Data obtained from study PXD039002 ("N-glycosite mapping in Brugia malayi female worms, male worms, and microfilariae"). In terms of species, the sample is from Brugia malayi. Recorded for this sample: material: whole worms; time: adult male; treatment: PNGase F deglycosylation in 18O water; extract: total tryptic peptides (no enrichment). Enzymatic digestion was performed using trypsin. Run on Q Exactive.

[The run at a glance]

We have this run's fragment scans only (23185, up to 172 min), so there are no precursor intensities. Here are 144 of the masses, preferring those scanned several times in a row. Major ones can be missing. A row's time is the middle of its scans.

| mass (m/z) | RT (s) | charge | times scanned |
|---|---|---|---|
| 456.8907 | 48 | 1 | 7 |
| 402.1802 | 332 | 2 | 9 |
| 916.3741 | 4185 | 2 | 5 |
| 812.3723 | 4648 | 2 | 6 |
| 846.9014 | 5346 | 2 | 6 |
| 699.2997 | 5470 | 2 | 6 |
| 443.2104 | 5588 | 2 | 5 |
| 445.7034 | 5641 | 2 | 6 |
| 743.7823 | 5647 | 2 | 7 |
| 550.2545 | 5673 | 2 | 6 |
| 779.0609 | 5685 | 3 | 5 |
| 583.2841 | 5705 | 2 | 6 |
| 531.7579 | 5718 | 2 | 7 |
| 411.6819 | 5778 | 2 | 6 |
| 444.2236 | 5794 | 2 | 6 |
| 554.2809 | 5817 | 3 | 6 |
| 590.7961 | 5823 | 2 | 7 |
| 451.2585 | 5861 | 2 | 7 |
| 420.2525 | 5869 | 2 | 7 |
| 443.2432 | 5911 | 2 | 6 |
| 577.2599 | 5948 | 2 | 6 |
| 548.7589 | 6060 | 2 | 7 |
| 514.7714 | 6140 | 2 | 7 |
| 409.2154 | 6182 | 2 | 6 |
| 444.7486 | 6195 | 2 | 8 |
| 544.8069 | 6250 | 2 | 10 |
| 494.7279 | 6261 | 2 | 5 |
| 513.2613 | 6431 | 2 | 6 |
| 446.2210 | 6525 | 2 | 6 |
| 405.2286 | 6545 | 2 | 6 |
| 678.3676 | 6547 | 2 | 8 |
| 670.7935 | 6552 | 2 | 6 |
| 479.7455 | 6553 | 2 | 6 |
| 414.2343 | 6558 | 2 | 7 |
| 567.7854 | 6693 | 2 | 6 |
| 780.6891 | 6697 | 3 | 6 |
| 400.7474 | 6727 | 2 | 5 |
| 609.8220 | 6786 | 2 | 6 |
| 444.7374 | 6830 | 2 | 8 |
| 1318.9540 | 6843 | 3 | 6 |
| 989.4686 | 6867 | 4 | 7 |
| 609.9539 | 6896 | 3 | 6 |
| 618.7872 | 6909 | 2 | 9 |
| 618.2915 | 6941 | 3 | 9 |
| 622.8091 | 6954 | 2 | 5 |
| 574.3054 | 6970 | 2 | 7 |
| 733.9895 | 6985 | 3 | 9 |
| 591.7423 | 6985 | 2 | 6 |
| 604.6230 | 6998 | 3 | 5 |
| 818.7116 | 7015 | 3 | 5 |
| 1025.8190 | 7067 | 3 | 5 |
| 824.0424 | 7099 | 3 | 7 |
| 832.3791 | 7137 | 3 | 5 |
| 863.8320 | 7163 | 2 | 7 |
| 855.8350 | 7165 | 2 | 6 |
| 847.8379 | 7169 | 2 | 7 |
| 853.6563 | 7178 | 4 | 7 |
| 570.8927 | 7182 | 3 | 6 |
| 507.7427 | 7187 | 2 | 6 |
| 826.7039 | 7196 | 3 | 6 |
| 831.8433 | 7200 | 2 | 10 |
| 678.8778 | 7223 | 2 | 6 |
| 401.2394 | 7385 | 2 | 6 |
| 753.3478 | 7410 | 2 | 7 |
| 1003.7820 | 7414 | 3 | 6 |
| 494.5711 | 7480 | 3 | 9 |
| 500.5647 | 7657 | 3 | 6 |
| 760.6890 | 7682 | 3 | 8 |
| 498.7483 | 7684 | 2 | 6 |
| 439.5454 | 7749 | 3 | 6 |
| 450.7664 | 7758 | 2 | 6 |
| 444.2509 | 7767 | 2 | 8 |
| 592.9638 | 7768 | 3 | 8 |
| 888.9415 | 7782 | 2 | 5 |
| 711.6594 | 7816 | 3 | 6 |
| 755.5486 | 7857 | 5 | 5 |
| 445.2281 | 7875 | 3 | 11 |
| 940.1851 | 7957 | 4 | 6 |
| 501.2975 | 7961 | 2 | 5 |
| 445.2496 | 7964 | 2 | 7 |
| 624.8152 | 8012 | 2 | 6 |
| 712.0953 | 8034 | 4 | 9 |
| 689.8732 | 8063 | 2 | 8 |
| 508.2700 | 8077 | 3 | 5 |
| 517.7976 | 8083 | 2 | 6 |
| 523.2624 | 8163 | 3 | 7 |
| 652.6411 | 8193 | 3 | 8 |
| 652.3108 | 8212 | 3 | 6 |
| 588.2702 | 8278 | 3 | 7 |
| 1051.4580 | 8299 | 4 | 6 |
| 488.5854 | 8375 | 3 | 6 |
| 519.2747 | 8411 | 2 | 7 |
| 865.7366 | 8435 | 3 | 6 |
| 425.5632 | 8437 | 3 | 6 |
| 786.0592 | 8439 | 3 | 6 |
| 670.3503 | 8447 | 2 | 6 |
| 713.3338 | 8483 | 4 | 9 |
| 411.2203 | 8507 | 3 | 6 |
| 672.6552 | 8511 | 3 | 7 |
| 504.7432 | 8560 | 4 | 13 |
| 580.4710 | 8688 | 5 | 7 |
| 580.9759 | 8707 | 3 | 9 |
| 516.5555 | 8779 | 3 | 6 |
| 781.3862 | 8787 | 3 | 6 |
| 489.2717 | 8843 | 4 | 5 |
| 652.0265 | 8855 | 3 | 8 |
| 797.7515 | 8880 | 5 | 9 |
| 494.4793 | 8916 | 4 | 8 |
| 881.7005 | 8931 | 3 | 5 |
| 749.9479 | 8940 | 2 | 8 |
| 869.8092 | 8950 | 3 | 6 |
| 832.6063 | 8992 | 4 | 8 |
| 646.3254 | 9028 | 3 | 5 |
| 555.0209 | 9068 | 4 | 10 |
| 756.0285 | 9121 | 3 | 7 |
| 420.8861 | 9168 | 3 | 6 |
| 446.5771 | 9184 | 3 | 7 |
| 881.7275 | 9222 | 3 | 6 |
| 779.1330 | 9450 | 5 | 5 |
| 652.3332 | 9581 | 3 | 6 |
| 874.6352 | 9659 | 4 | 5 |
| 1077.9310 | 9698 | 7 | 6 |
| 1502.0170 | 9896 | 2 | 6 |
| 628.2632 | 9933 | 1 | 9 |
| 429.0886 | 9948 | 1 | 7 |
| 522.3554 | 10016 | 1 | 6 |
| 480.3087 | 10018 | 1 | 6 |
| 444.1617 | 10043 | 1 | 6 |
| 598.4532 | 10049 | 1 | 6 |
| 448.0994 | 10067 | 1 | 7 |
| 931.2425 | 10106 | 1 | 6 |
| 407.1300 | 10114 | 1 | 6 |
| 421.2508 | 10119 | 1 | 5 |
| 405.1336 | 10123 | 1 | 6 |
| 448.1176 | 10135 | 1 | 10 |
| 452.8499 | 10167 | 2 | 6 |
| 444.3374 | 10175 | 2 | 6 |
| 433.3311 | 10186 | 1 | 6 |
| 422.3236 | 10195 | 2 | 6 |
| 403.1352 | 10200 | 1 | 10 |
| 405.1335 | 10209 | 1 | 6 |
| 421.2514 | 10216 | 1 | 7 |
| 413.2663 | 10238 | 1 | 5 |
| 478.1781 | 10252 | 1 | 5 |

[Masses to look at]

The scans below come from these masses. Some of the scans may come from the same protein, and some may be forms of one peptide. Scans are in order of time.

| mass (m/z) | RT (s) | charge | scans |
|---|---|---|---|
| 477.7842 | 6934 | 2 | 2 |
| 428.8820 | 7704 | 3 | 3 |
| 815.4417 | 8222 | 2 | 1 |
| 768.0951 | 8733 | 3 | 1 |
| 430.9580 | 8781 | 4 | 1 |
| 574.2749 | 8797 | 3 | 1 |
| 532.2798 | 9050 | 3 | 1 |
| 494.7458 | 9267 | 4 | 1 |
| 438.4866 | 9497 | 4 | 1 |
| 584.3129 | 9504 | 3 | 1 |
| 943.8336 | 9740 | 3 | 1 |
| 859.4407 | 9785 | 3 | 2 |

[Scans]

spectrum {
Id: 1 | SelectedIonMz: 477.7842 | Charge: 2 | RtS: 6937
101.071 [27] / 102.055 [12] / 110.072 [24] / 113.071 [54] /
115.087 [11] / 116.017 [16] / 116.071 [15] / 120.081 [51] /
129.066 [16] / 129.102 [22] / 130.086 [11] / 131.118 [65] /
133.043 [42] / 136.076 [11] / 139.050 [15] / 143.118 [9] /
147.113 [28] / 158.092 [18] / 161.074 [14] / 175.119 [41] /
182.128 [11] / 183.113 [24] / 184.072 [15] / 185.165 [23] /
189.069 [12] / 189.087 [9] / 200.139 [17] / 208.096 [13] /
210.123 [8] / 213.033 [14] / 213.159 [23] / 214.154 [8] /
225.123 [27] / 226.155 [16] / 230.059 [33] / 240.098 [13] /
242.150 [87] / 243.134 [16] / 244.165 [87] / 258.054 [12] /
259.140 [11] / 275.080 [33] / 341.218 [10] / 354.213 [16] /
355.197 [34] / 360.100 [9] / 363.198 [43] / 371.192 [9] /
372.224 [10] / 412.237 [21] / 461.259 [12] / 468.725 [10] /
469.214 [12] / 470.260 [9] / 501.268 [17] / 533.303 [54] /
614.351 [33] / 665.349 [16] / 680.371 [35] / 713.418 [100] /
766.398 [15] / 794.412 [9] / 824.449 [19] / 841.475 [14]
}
Match: IQVLEQPK (0.99)
From: Prion-like-, putative (Bma-ketn-1, A0A4E9FQM8)
Identified fragments:
101.07	Imm-Q
102.06	Imm-E
129.10	y1-H2O
130.09	y1-NH3
147.11	y1
214.15	a2
225.12	b2-NH3
226.16	y2-H2O
242.15	b2
244.17	y2
341.22	b3
354.21	y3-H2O
355.20	y3-NH3
371.19	int(LEQ)
372.22	y3
412.24	y7-H2O^2
470.26	int(QVLE)
501.27	y4
614.35	y5
713.42	y6
824.45	y7-NH3
841.48	y7

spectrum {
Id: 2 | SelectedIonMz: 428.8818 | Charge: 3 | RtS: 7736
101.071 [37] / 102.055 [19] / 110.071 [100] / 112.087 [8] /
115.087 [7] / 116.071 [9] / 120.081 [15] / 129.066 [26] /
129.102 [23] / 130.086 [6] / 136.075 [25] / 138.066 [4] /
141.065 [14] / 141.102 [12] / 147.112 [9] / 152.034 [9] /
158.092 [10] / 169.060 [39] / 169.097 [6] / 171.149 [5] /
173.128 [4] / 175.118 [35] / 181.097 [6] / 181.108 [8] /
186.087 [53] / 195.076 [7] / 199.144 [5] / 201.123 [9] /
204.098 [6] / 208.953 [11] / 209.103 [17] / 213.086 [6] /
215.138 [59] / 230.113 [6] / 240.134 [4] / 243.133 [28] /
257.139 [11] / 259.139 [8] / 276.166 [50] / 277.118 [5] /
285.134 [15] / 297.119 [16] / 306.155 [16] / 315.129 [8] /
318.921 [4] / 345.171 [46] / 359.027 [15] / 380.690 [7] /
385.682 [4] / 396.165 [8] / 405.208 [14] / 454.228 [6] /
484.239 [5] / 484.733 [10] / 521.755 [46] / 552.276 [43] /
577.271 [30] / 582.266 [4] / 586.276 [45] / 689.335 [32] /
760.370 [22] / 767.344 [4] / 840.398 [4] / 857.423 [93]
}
Match: IEGQPAHFETR (0.99)
From: Prion-like-, putative (Bma-ketn-1, A0A4E9FQM8)
Identified fragments:
101.07	Imm-Q
102.06	Imm-E
110.07	Imm-H
112.09	Imm-R-NH3
120.08	Imm-F
141.10	int(PA-CO)
158.09	y1-NH3
169.10	int(PA)
175.12	y1
181.11	int(AH-CO)
186.09	int(GQ)
209.10	int(AH)
215.14	a2
243.13	b2
257.14	int(HF-CO)
259.14	y2-NH3
276.17	y2
277.12	int(FE)
285.13	int(HF)
297.12	int(EGQ-H2O)
306.16	int(PAH)
315.13	int(EGQ)
345.17	y5^2
380.69	y6^2
405.21	y3
484.24	y8-H2O^2
484.73	y8-NH3^2
521.76	y9^2
552.28	y4
577.27	y10-H2O^2
582.27	int(PAHFE)
586.28	y10^2
689.34	y5
760.37	y6
840.40	y7-NH3
857.42	y7

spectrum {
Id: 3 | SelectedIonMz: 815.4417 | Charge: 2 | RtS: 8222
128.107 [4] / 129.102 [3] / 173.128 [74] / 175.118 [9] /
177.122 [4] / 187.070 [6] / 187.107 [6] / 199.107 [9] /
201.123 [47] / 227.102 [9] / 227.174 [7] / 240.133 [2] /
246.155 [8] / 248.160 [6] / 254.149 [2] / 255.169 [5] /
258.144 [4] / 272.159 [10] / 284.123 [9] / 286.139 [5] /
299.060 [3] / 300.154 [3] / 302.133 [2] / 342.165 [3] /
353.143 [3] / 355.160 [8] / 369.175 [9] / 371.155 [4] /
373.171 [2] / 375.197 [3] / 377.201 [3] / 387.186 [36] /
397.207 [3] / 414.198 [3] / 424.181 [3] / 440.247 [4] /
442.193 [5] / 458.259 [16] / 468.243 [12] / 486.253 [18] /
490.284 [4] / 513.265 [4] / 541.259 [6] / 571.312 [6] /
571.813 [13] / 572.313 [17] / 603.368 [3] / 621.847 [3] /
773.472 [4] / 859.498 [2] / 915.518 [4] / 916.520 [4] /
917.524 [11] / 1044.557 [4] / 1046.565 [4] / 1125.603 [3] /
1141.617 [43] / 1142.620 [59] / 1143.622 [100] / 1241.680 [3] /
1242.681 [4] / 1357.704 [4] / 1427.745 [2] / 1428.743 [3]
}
Match: SIADVPEGSAVLLEAR picked at isotope +3 (0.99)
From: Prion-like-, putative (Bma-ketn-1, A0A4E9FQM8)
Identified fragments:
173.13	a2
175.12	y1
187.07	int(AD)
199.11	int(PE-CO)
201.12	b2
227.10	int(PE)
227.17	int(LL)
240.13	int(SAV-H2O)
246.16	y2
254.15	b3-H2O
258.14	int(SAV)
272.16	b3
284.12	int(PEG)
286.14	int(ADV)
300.15	int(IAD)
369.18	b4-H2O
371.16	int(PEGS)
375.20	y3
387.19	b4
442.19	int(PEGSA)
458.26	a5
468.24	b5-H2O
486.25	b5
541.26	int(PEGSAV)
571.31	y11^2
571.81	y11^2 M+1
572.31	y11^2 M+2
915.52	y9
916.52	y9 M+1
917.52	y9 M+2
1044.56	y10
1141.62	y11
1142.62	y11 M+1
1143.62	y11 M+2

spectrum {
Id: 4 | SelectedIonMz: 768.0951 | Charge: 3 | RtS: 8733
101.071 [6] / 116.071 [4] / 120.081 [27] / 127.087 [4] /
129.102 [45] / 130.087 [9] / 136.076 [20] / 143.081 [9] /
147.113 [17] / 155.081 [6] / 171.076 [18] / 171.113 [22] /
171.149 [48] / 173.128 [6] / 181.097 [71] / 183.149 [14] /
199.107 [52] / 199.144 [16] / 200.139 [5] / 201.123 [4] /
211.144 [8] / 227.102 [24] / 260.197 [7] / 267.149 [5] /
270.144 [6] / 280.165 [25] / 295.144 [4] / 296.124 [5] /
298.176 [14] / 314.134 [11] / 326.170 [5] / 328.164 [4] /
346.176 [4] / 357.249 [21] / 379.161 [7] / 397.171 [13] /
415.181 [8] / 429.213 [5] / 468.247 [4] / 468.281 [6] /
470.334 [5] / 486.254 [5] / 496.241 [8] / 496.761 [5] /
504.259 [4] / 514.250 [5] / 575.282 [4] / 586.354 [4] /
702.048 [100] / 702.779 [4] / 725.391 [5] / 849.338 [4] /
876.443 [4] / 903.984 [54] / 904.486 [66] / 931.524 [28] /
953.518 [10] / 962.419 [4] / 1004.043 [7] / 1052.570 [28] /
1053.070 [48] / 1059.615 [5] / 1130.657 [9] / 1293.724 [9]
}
Match: VVPTVPESTVYAKPTFTQPLK (0.99)
From: Prion-like-, putative (Bma-ketn-1, A0A4E9FQM8)
Identified fragments:
101.07	Imm-Q
120.08	Imm-F
129.10	y1-H2O
130.09	y1-NH3
136.08	Imm-Y
147.11	y1
171.15	a2
199.14	b2
260.20	y2
280.17	int(VPT-H2O)
296.12	int(PES-H2O)
298.18	int(VPT)
314.13	int(PES)
326.17	int(VPE)
328.16	int(PTF-H2O)
346.18	int(PTF)
357.25	y3
415.18	int(PEST)
468.28	y4-NH3
514.25	int(PESTV)
575.28	int(PTFTQ)
586.35	y5
702.05	y19^3
903.98	y16^2
904.49	y16^2 M+1
931.52	y8
953.52	y17^2
1004.04	y18^2
1052.57	y19^2
1053.07	y19^2 M+1
1059.62	y9
1130.66	y10
1293.72	y11

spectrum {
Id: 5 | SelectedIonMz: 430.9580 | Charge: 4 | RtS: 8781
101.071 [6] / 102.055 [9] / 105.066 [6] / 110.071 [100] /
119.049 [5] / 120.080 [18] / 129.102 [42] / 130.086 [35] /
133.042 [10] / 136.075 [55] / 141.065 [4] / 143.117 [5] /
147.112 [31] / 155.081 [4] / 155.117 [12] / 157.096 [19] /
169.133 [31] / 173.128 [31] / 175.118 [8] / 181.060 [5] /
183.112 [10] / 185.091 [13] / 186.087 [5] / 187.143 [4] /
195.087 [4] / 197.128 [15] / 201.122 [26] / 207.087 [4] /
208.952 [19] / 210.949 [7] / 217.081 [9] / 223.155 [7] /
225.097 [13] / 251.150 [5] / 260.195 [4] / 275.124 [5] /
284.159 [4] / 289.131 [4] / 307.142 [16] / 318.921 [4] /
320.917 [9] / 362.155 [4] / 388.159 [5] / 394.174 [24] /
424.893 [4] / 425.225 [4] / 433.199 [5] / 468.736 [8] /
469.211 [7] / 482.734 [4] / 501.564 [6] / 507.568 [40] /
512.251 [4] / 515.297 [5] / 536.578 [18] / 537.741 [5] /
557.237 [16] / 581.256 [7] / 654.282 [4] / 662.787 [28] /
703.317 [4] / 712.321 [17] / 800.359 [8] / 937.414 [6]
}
Match: ISPVYSHHSGVYSC[Carbamidomethyl]K (0.99)
From: Prion-like-, putative (Bma-ketn-1, A0A4E9FQM8)
Identified fragments:
110.07	Imm-H
129.10	y1-H2O
130.09	y1-NH3
133.04	Imm-C(cam)
136.08	Imm-Y
147.11	y1
157.10	int(GV)
169.13	int(PV-CO)
173.13	a2
183.11	b2-H2O
185.09	int(SP)
197.13	int(PV)
201.12	b2
207.09	int(SH-H2O)
225.10	int(SH)
275.12	int(HH)
284.16	int(SPV)
289.13	y2-H2O
307.14	y2
362.16	int(SHH)
388.16	int(YSH)
394.17	y3
469.21	y8^2
507.57	y13^3
536.58	y14^3
537.74	y9^2
557.24	y4
581.26	y10^2
662.79	y11^2
703.32	y12-H2O^2
712.32	y12^2
800.36	y7
937.41	y8

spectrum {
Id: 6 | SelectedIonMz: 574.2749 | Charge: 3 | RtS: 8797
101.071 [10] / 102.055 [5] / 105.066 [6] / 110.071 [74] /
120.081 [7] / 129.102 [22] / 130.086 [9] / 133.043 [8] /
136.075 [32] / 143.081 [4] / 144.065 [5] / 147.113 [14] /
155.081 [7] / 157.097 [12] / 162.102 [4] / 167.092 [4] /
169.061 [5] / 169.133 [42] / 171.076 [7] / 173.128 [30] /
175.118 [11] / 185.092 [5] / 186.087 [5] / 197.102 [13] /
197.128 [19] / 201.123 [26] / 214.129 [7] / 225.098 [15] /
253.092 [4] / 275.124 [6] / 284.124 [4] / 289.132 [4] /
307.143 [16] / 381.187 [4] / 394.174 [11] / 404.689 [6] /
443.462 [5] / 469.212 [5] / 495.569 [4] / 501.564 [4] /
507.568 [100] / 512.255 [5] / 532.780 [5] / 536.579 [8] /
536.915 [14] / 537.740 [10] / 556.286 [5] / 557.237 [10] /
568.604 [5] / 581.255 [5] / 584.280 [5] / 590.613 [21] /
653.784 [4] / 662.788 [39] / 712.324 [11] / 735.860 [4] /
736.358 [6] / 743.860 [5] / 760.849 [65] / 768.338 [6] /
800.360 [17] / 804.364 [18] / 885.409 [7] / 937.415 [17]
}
The same neutral mass as scan 5, at another charge and at about the same time. Shared peaks include scan 5's y8, y8^2, y9^2, y10^2, y11^2, y12^2, y13^3 and y14^3.
Match: ISPVYSHHSGVYSC[Carbamidomethyl]K (0.99)
From: Prion-like-, putative (Bma-ketn-1, A0A4E9FQM8)
Identified fragments:
110.07	Imm-H
129.10	y1-H2O
130.09	y1-NH3
133.04	Imm-C(cam)
136.08	Imm-Y
147.11	y1
157.10	int(GV)
169.13	int(PV-CO)
173.13	a2
185.09	int(SP)
197.10	int(SH-CO)
197.13	int(PV)
201.12	b2
225.10	int(SH)
275.12	int(HH)
289.13	y2-H2O
307.14	y2
381.19	int(HSGV)
394.17	y3
469.21	y8^2
507.57	y13^3
536.58	y14^3
536.92	y14^3 M+1
537.74	y9^2
557.24	y4
581.26	y10^2
584.28	int(PVYSH)
653.78	y11-H2O^2
662.79	y11^2
712.32	y12^2
760.85	y13^2
800.36	y7
804.36	y14^2
937.42	y8

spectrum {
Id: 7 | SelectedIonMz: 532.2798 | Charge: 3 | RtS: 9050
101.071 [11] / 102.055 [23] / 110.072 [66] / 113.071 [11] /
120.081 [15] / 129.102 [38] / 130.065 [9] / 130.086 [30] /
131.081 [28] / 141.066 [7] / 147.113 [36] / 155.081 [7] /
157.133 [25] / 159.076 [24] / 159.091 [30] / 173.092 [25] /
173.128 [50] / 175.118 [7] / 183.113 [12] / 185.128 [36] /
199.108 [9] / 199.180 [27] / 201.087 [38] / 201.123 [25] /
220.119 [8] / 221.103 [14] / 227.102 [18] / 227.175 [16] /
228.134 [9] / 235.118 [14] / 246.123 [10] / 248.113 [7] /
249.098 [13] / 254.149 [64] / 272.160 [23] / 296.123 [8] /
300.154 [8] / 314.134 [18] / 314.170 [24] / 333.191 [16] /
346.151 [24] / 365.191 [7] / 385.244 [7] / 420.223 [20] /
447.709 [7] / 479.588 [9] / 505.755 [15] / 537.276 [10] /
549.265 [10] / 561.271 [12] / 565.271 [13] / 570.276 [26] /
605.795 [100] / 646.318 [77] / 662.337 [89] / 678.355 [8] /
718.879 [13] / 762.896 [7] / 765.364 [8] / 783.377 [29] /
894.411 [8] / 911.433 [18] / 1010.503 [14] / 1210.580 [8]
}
Match: ASILAEVQHPESWK (0.99)
From: Prion-like-, putative (Bma-ketn-1, A0A4E9FQM8)
Identified fragments:
101.07	Imm-Q
102.06	Imm-E
110.07	Imm-H
129.10	y1-H2O
130.09	y1-NH3
131.08	a2
141.07	b2-H2O
147.11	y1
157.13	int(LA-CO)
159.08	b2
159.09	Imm-W
173.09	int(AE-CO)
173.13	int(SI-CO)
183.11	int(SI-H2O)
185.13	int(LA)
199.11	int(PE-CO)
199.18	int(IL-CO)
201.09	int(AE)
201.12	int(SI)
227.10	int(PE)
227.18	int(IL)
228.13	int(VQ)
235.12	int(HP)
254.15	b3-H2O
272.16	b3
296.12	int(PES-H2O)
300.15	int(AEV)
314.13	int(PES)
314.17	int(LAE)
333.19	y2
365.19	int(VQH)
385.24	b4
420.22	y3
447.71	y7-NH3^2
479.59	y12^3
505.76	y8^2
549.27	y4
561.27	y9-H2O^2
570.28	y9^2
605.80	y10^2
646.32	y5
662.34	y11^2
718.88	y12^2
765.36	y6-H2O
783.38	y6
894.41	y7-NH3
911.43	y7
1010.50	y8
1210.58	y10

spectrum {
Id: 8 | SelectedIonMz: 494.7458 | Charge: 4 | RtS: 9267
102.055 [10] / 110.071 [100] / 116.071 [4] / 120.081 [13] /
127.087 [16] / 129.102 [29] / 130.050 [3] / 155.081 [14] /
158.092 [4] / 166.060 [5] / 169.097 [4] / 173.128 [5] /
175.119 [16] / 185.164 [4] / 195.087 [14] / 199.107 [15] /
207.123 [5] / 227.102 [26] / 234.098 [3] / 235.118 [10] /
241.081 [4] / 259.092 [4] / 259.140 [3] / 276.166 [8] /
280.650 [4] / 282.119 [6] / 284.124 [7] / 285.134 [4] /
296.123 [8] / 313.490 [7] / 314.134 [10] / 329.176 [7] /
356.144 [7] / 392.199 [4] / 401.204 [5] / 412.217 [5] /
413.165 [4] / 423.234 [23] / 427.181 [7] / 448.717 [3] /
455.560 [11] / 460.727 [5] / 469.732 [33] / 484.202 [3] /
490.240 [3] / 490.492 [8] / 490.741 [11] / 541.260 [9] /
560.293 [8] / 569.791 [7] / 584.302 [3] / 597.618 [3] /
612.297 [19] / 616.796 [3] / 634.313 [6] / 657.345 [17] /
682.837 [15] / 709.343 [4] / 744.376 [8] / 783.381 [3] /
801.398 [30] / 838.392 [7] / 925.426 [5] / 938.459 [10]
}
Match: KGPEEAPESIHGSPHFTR (0.99)
From: Prion-like-, putative (Bma-ketn-1, A0A4E9FQM8)
Identified fragments:
102.06	Imm-E
110.07	Imm-H
120.08	Imm-F
127.09	int(GP-CO)
155.08	int(GP)
158.09	y1-NH3
169.10	b2-NH3
175.12	y1
195.09	int(HG)
199.11	int(PE-CO)
207.12	int(PH-CO)
227.10	int(PE)
235.12	int(PH)
241.08	int(EE-H2O)
259.09	int(EE)
259.14	y2-NH3
276.17	y2
280.65	y4^2
282.12	int(HGS)
284.12	int(GPE)
285.13	int(HF)
296.12	int(PES-H2O)
313.49	y8^3
314.13	int(PES)
329.18	y5^2
356.14	int(PEE)
392.20	y7-H2O^2
401.20	y7^2
412.22	b4
413.17	int(GPEE)
423.23	y3
427.18	int(PEEA)
455.56	y12^3
460.73	y8-H2O^2
469.73	y8^2
490.24	precursor-H2O^4
490.49	precursor-NH3^4
490.74	precursor-NH3^4 M+1
541.26	b5
560.29	y4
569.79	y10^2
584.30	a6
597.62	y16^3
612.30	b6
616.80	b12^2
634.31	y11^2
657.35	y5
682.84	y12^2
709.34	b7
744.38	y6
783.38	y7-H2O
801.40	y7
838.39	b8
925.43	b9
938.46	y8

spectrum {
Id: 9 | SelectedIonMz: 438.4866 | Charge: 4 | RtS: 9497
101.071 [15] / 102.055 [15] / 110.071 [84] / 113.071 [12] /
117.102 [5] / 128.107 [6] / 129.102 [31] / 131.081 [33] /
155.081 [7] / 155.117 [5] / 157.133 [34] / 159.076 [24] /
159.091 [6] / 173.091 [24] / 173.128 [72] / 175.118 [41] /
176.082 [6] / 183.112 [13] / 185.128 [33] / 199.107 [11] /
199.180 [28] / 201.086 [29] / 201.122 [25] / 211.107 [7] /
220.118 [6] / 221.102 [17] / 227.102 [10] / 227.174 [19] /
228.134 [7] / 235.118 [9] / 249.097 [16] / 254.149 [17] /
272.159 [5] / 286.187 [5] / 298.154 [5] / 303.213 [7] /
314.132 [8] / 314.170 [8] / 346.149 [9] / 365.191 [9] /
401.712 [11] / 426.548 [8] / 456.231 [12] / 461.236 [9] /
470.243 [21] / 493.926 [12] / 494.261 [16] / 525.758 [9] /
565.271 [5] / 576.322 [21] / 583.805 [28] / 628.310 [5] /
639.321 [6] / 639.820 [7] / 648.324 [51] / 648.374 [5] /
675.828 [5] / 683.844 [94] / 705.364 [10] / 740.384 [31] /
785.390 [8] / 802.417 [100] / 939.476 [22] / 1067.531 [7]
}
Relative to scan 7, this peptide measures about 156.10 Da heavier. Recurring here: scan 7's b2 and b3. Shifted by that mass: scan 7's y1 to 303.21 (y2 here), y3 to 576.32 (y4 here), y4 to 705.36 (y5 here), y5 to 802.42 (y6 here), y6 to 939.48 (y7 here).
Match: ASILAEVQHPESWKR (0.99)
From: Prion-like-, putative (Bma-ketn-1, A0A4E9FQM8)
Identified fragments:
101.07	Imm-Q
102.06	Imm-E
110.07	Imm-H
131.08	a2
157.13	int(LA-CO)
159.08	b2
159.09	Imm-W
173.09	int(AE-CO)
173.13	int(SI-CO)
175.12	y1
183.11	int(SI-H2O)
185.13	int(LA)
199.11	int(PE-CO)
199.18	int(IL-CO)
201.09	int(AE)
201.12	int(SI)
227.10	int(PE)
227.17	int(IL)
228.13	int(VQ)
235.12	int(HP)
254.15	b3-H2O
272.16	b3
286.19	y2-NH3
303.21	y2
314.13	int(PES)
314.17	int(LAE)
365.19	int(VQH)
401.71	y6^2
456.23	y11^3
461.24	y7-H2O^2
470.24	y7^2
493.93	y12^3
494.26	y12^3 M+1
525.76	y8-NH3^2
576.32	y4
583.81	y9^2
628.31	int(PESWK)
639.32	y10-H2O^2
639.82	y10-H2O^2 M+1
648.32	y10^2
683.84	y11^2
705.36	y5
740.38	y12^2
785.39	y6-NH3
802.42	y6
939.48	y7
1067.53	y8

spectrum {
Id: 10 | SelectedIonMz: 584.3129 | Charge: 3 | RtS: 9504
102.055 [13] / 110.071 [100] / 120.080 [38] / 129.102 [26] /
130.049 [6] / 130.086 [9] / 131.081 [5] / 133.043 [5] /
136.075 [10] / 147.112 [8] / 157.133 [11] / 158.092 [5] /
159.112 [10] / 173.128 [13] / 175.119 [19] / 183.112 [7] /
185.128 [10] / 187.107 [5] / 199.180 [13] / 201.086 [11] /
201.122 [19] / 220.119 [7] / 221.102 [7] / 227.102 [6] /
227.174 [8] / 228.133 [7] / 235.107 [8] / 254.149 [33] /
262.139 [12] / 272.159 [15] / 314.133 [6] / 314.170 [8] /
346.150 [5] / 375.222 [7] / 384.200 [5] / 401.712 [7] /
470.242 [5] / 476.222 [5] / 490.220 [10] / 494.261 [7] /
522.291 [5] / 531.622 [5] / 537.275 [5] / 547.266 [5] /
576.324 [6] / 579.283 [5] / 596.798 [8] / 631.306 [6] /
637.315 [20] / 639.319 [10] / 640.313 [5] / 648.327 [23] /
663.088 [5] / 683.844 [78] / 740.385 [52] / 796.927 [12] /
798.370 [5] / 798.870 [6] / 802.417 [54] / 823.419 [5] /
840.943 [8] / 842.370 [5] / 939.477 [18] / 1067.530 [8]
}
Same neutral mass as scan 9, at another charge and at about the same time. The peaks in common include that scan's y6, y6^2, y7, y7^2, y8, y10^2, y11^2 and y12^2.
Match: ASILAEVQHPESWKR (0.99)
From: Prion-like-, putative (Bma-ketn-1, A0A4E9FQM8)
Identified fragments:
102.06	Imm-E
110.07	Imm-H
131.08	a2
157.13	int(LA-CO)
158.09	y1-NH3
173.13	int(SI-CO)
175.12	y1
183.11	int(SI-H2O)
185.13	int(LA)
199.18	int(IL-CO)
201.09	int(AE)
201.12	int(SI)
227.10	int(PE)
227.17	int(IL)
228.13	int(VQ)
254.15	b3-H2O
272.16	b3
314.13	int(PES)
314.17	int(LAE)
401.71	y6^2
470.24	y7^2
531.62	y13^3
576.32	y4
639.32	y10-H2O^2
648.33	y10^2
683.84	y11^2
740.39	y12^2
796.93	y13^2
802.42	y6
939.48	y7
1067.53	y8
Apparently also in the isolation window: FVHSENQHLVSTESVDFLDK (4+), giving y1 147.11, y2 262.14, y3 375.22, b3 384.20, y4 522.29, y5 637.32, y7 823.42, b7 842.37

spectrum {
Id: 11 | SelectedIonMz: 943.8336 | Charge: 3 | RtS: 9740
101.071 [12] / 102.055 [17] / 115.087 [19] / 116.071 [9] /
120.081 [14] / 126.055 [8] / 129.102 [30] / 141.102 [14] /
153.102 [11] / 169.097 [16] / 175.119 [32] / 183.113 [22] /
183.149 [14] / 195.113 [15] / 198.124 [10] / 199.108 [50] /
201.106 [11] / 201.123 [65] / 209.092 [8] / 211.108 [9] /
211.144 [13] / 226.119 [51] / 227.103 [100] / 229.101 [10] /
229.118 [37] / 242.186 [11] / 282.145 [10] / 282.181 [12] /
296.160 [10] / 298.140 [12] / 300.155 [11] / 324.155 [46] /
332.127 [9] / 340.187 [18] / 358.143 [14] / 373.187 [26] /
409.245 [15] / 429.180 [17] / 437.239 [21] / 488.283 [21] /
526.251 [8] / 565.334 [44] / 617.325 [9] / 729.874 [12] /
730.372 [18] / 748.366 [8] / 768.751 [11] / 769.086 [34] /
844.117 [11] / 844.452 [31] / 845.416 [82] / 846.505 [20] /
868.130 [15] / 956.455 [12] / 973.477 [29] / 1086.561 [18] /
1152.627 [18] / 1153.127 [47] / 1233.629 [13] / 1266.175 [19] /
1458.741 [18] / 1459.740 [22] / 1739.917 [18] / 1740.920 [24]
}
Match: EVAPEPPELKPLAPQFIQPMEAIER (0.99)
From: Prion-like-, putative (Bma-ketn-1, A0A4E9FQM8)
Identified fragments:
101.07	Imm-Q
102.06	a1
120.08	Imm-F
175.12	y1
201.12	a2
211.11	b2-H2O
229.12	b2
282.15	b3-H2O
282.18	int(PLA)
298.14	int(APE)
300.16	b3
324.16	int(PEP)
332.13	int(MEA)
340.19	int(PEL)
358.14	int(PME)
373.19	int(PQF)
429.18	int(PMEA)
437.24	int(PPEL)
488.28	y4
526.25	b5
565.33	int(PPELK)
617.33	y5
729.87	y12^2
730.37	y12^2 M+1
748.37	y6
844.12	y22^3
844.45	y22^3 M+1
845.42	y7
956.46	y8-NH3
973.48	y8
1086.56	y9
1152.63	y20^2
1153.13	y20^2 M+1
1233.63	y10
1458.74	y12
1459.74	y12 M+1
1739.92	y15
1740.92	y15 M+1

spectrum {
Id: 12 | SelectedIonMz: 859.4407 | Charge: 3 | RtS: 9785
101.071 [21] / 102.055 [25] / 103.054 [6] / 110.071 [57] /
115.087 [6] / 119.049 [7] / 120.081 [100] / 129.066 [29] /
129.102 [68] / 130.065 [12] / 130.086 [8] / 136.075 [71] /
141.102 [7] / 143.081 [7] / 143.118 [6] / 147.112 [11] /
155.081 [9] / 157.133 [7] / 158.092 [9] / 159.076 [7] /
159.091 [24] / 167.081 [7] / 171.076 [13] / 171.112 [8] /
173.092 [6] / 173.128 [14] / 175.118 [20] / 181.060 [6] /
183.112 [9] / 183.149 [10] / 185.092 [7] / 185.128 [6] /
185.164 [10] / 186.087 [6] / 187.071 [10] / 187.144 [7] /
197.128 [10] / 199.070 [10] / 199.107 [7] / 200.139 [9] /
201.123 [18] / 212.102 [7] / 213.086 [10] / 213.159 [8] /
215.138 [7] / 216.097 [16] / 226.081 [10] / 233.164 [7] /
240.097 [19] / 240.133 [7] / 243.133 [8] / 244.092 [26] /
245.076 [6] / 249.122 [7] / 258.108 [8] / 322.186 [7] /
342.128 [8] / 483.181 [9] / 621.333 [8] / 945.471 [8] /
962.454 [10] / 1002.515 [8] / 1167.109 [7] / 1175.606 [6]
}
Match: NEFGLVTLDIHYVLPEDIGEFR (0.60)
From: Prion-like-, putative (Bma-ketn-1, A0A4E9FQM8), if the peptide is right
Identified fragments:
102.06	Imm-E
110.07	Imm-H
120.08	Imm-F
136.08	Imm-Y
158.09	y1-NH3
175.12	y1
216.10	a2
226.08	b2-H2O
244.09	b2
322.19	y2
342.13	int(PED)
621.33	y5
962.45	y8
1167.11	y20^2

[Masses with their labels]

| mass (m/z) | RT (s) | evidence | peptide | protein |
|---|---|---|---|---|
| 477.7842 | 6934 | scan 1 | IQVLEQPK | Bma-ketn-1 |
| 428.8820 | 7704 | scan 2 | IEGQPAHFETR | Bma-ketn-1 |
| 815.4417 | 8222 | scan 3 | SIADVPEGSAVLLEAR picked at isotope +3 | Bma-ketn-1 |
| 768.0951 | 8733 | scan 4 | VVPTVPESTVYAKPTFTQPLK | Bma-ketn-1 |
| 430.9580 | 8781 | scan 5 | ISPVYSHHSGVYSC[Carbamidomethyl]K | Bma-ketn-1 |
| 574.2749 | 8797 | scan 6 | ISPVYSHHSGVYSC[Carbamidomethyl]K | Bma-ketn-1 |
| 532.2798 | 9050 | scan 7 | ASILAEVQHPESWK | Bma-ketn-1 |
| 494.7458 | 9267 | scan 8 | KGPEEAPESIHGSPHFTR | Bma-ketn-1 |
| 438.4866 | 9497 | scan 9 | ASILAEVQHPESWKR | Bma-ketn-1 |
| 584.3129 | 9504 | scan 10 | ASILAEVQHPESWKR | Bma-ketn-1 |
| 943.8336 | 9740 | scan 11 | EVAPEPPELKPLAPQFIQPMEAIER | Bma-ketn-1 |
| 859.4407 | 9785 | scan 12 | NEFGLVTLDIHYVLPEDIGEFR (uncertain) | Bma-ketn-1, if the peptide is right |

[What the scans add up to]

- Scans 1, 2, 3, 4, 5, 6, 7, 8, 9, 10 and 11: 9 peptides of Prion-like-, putative (Bma-ketn-1, A0A4E9FQM8). These scans cover residues 2319-2354, 2442-2467, 2559-2573, 2582-2618 and 2657-2671 of its 4897 residues. Scan 12 may belong here too.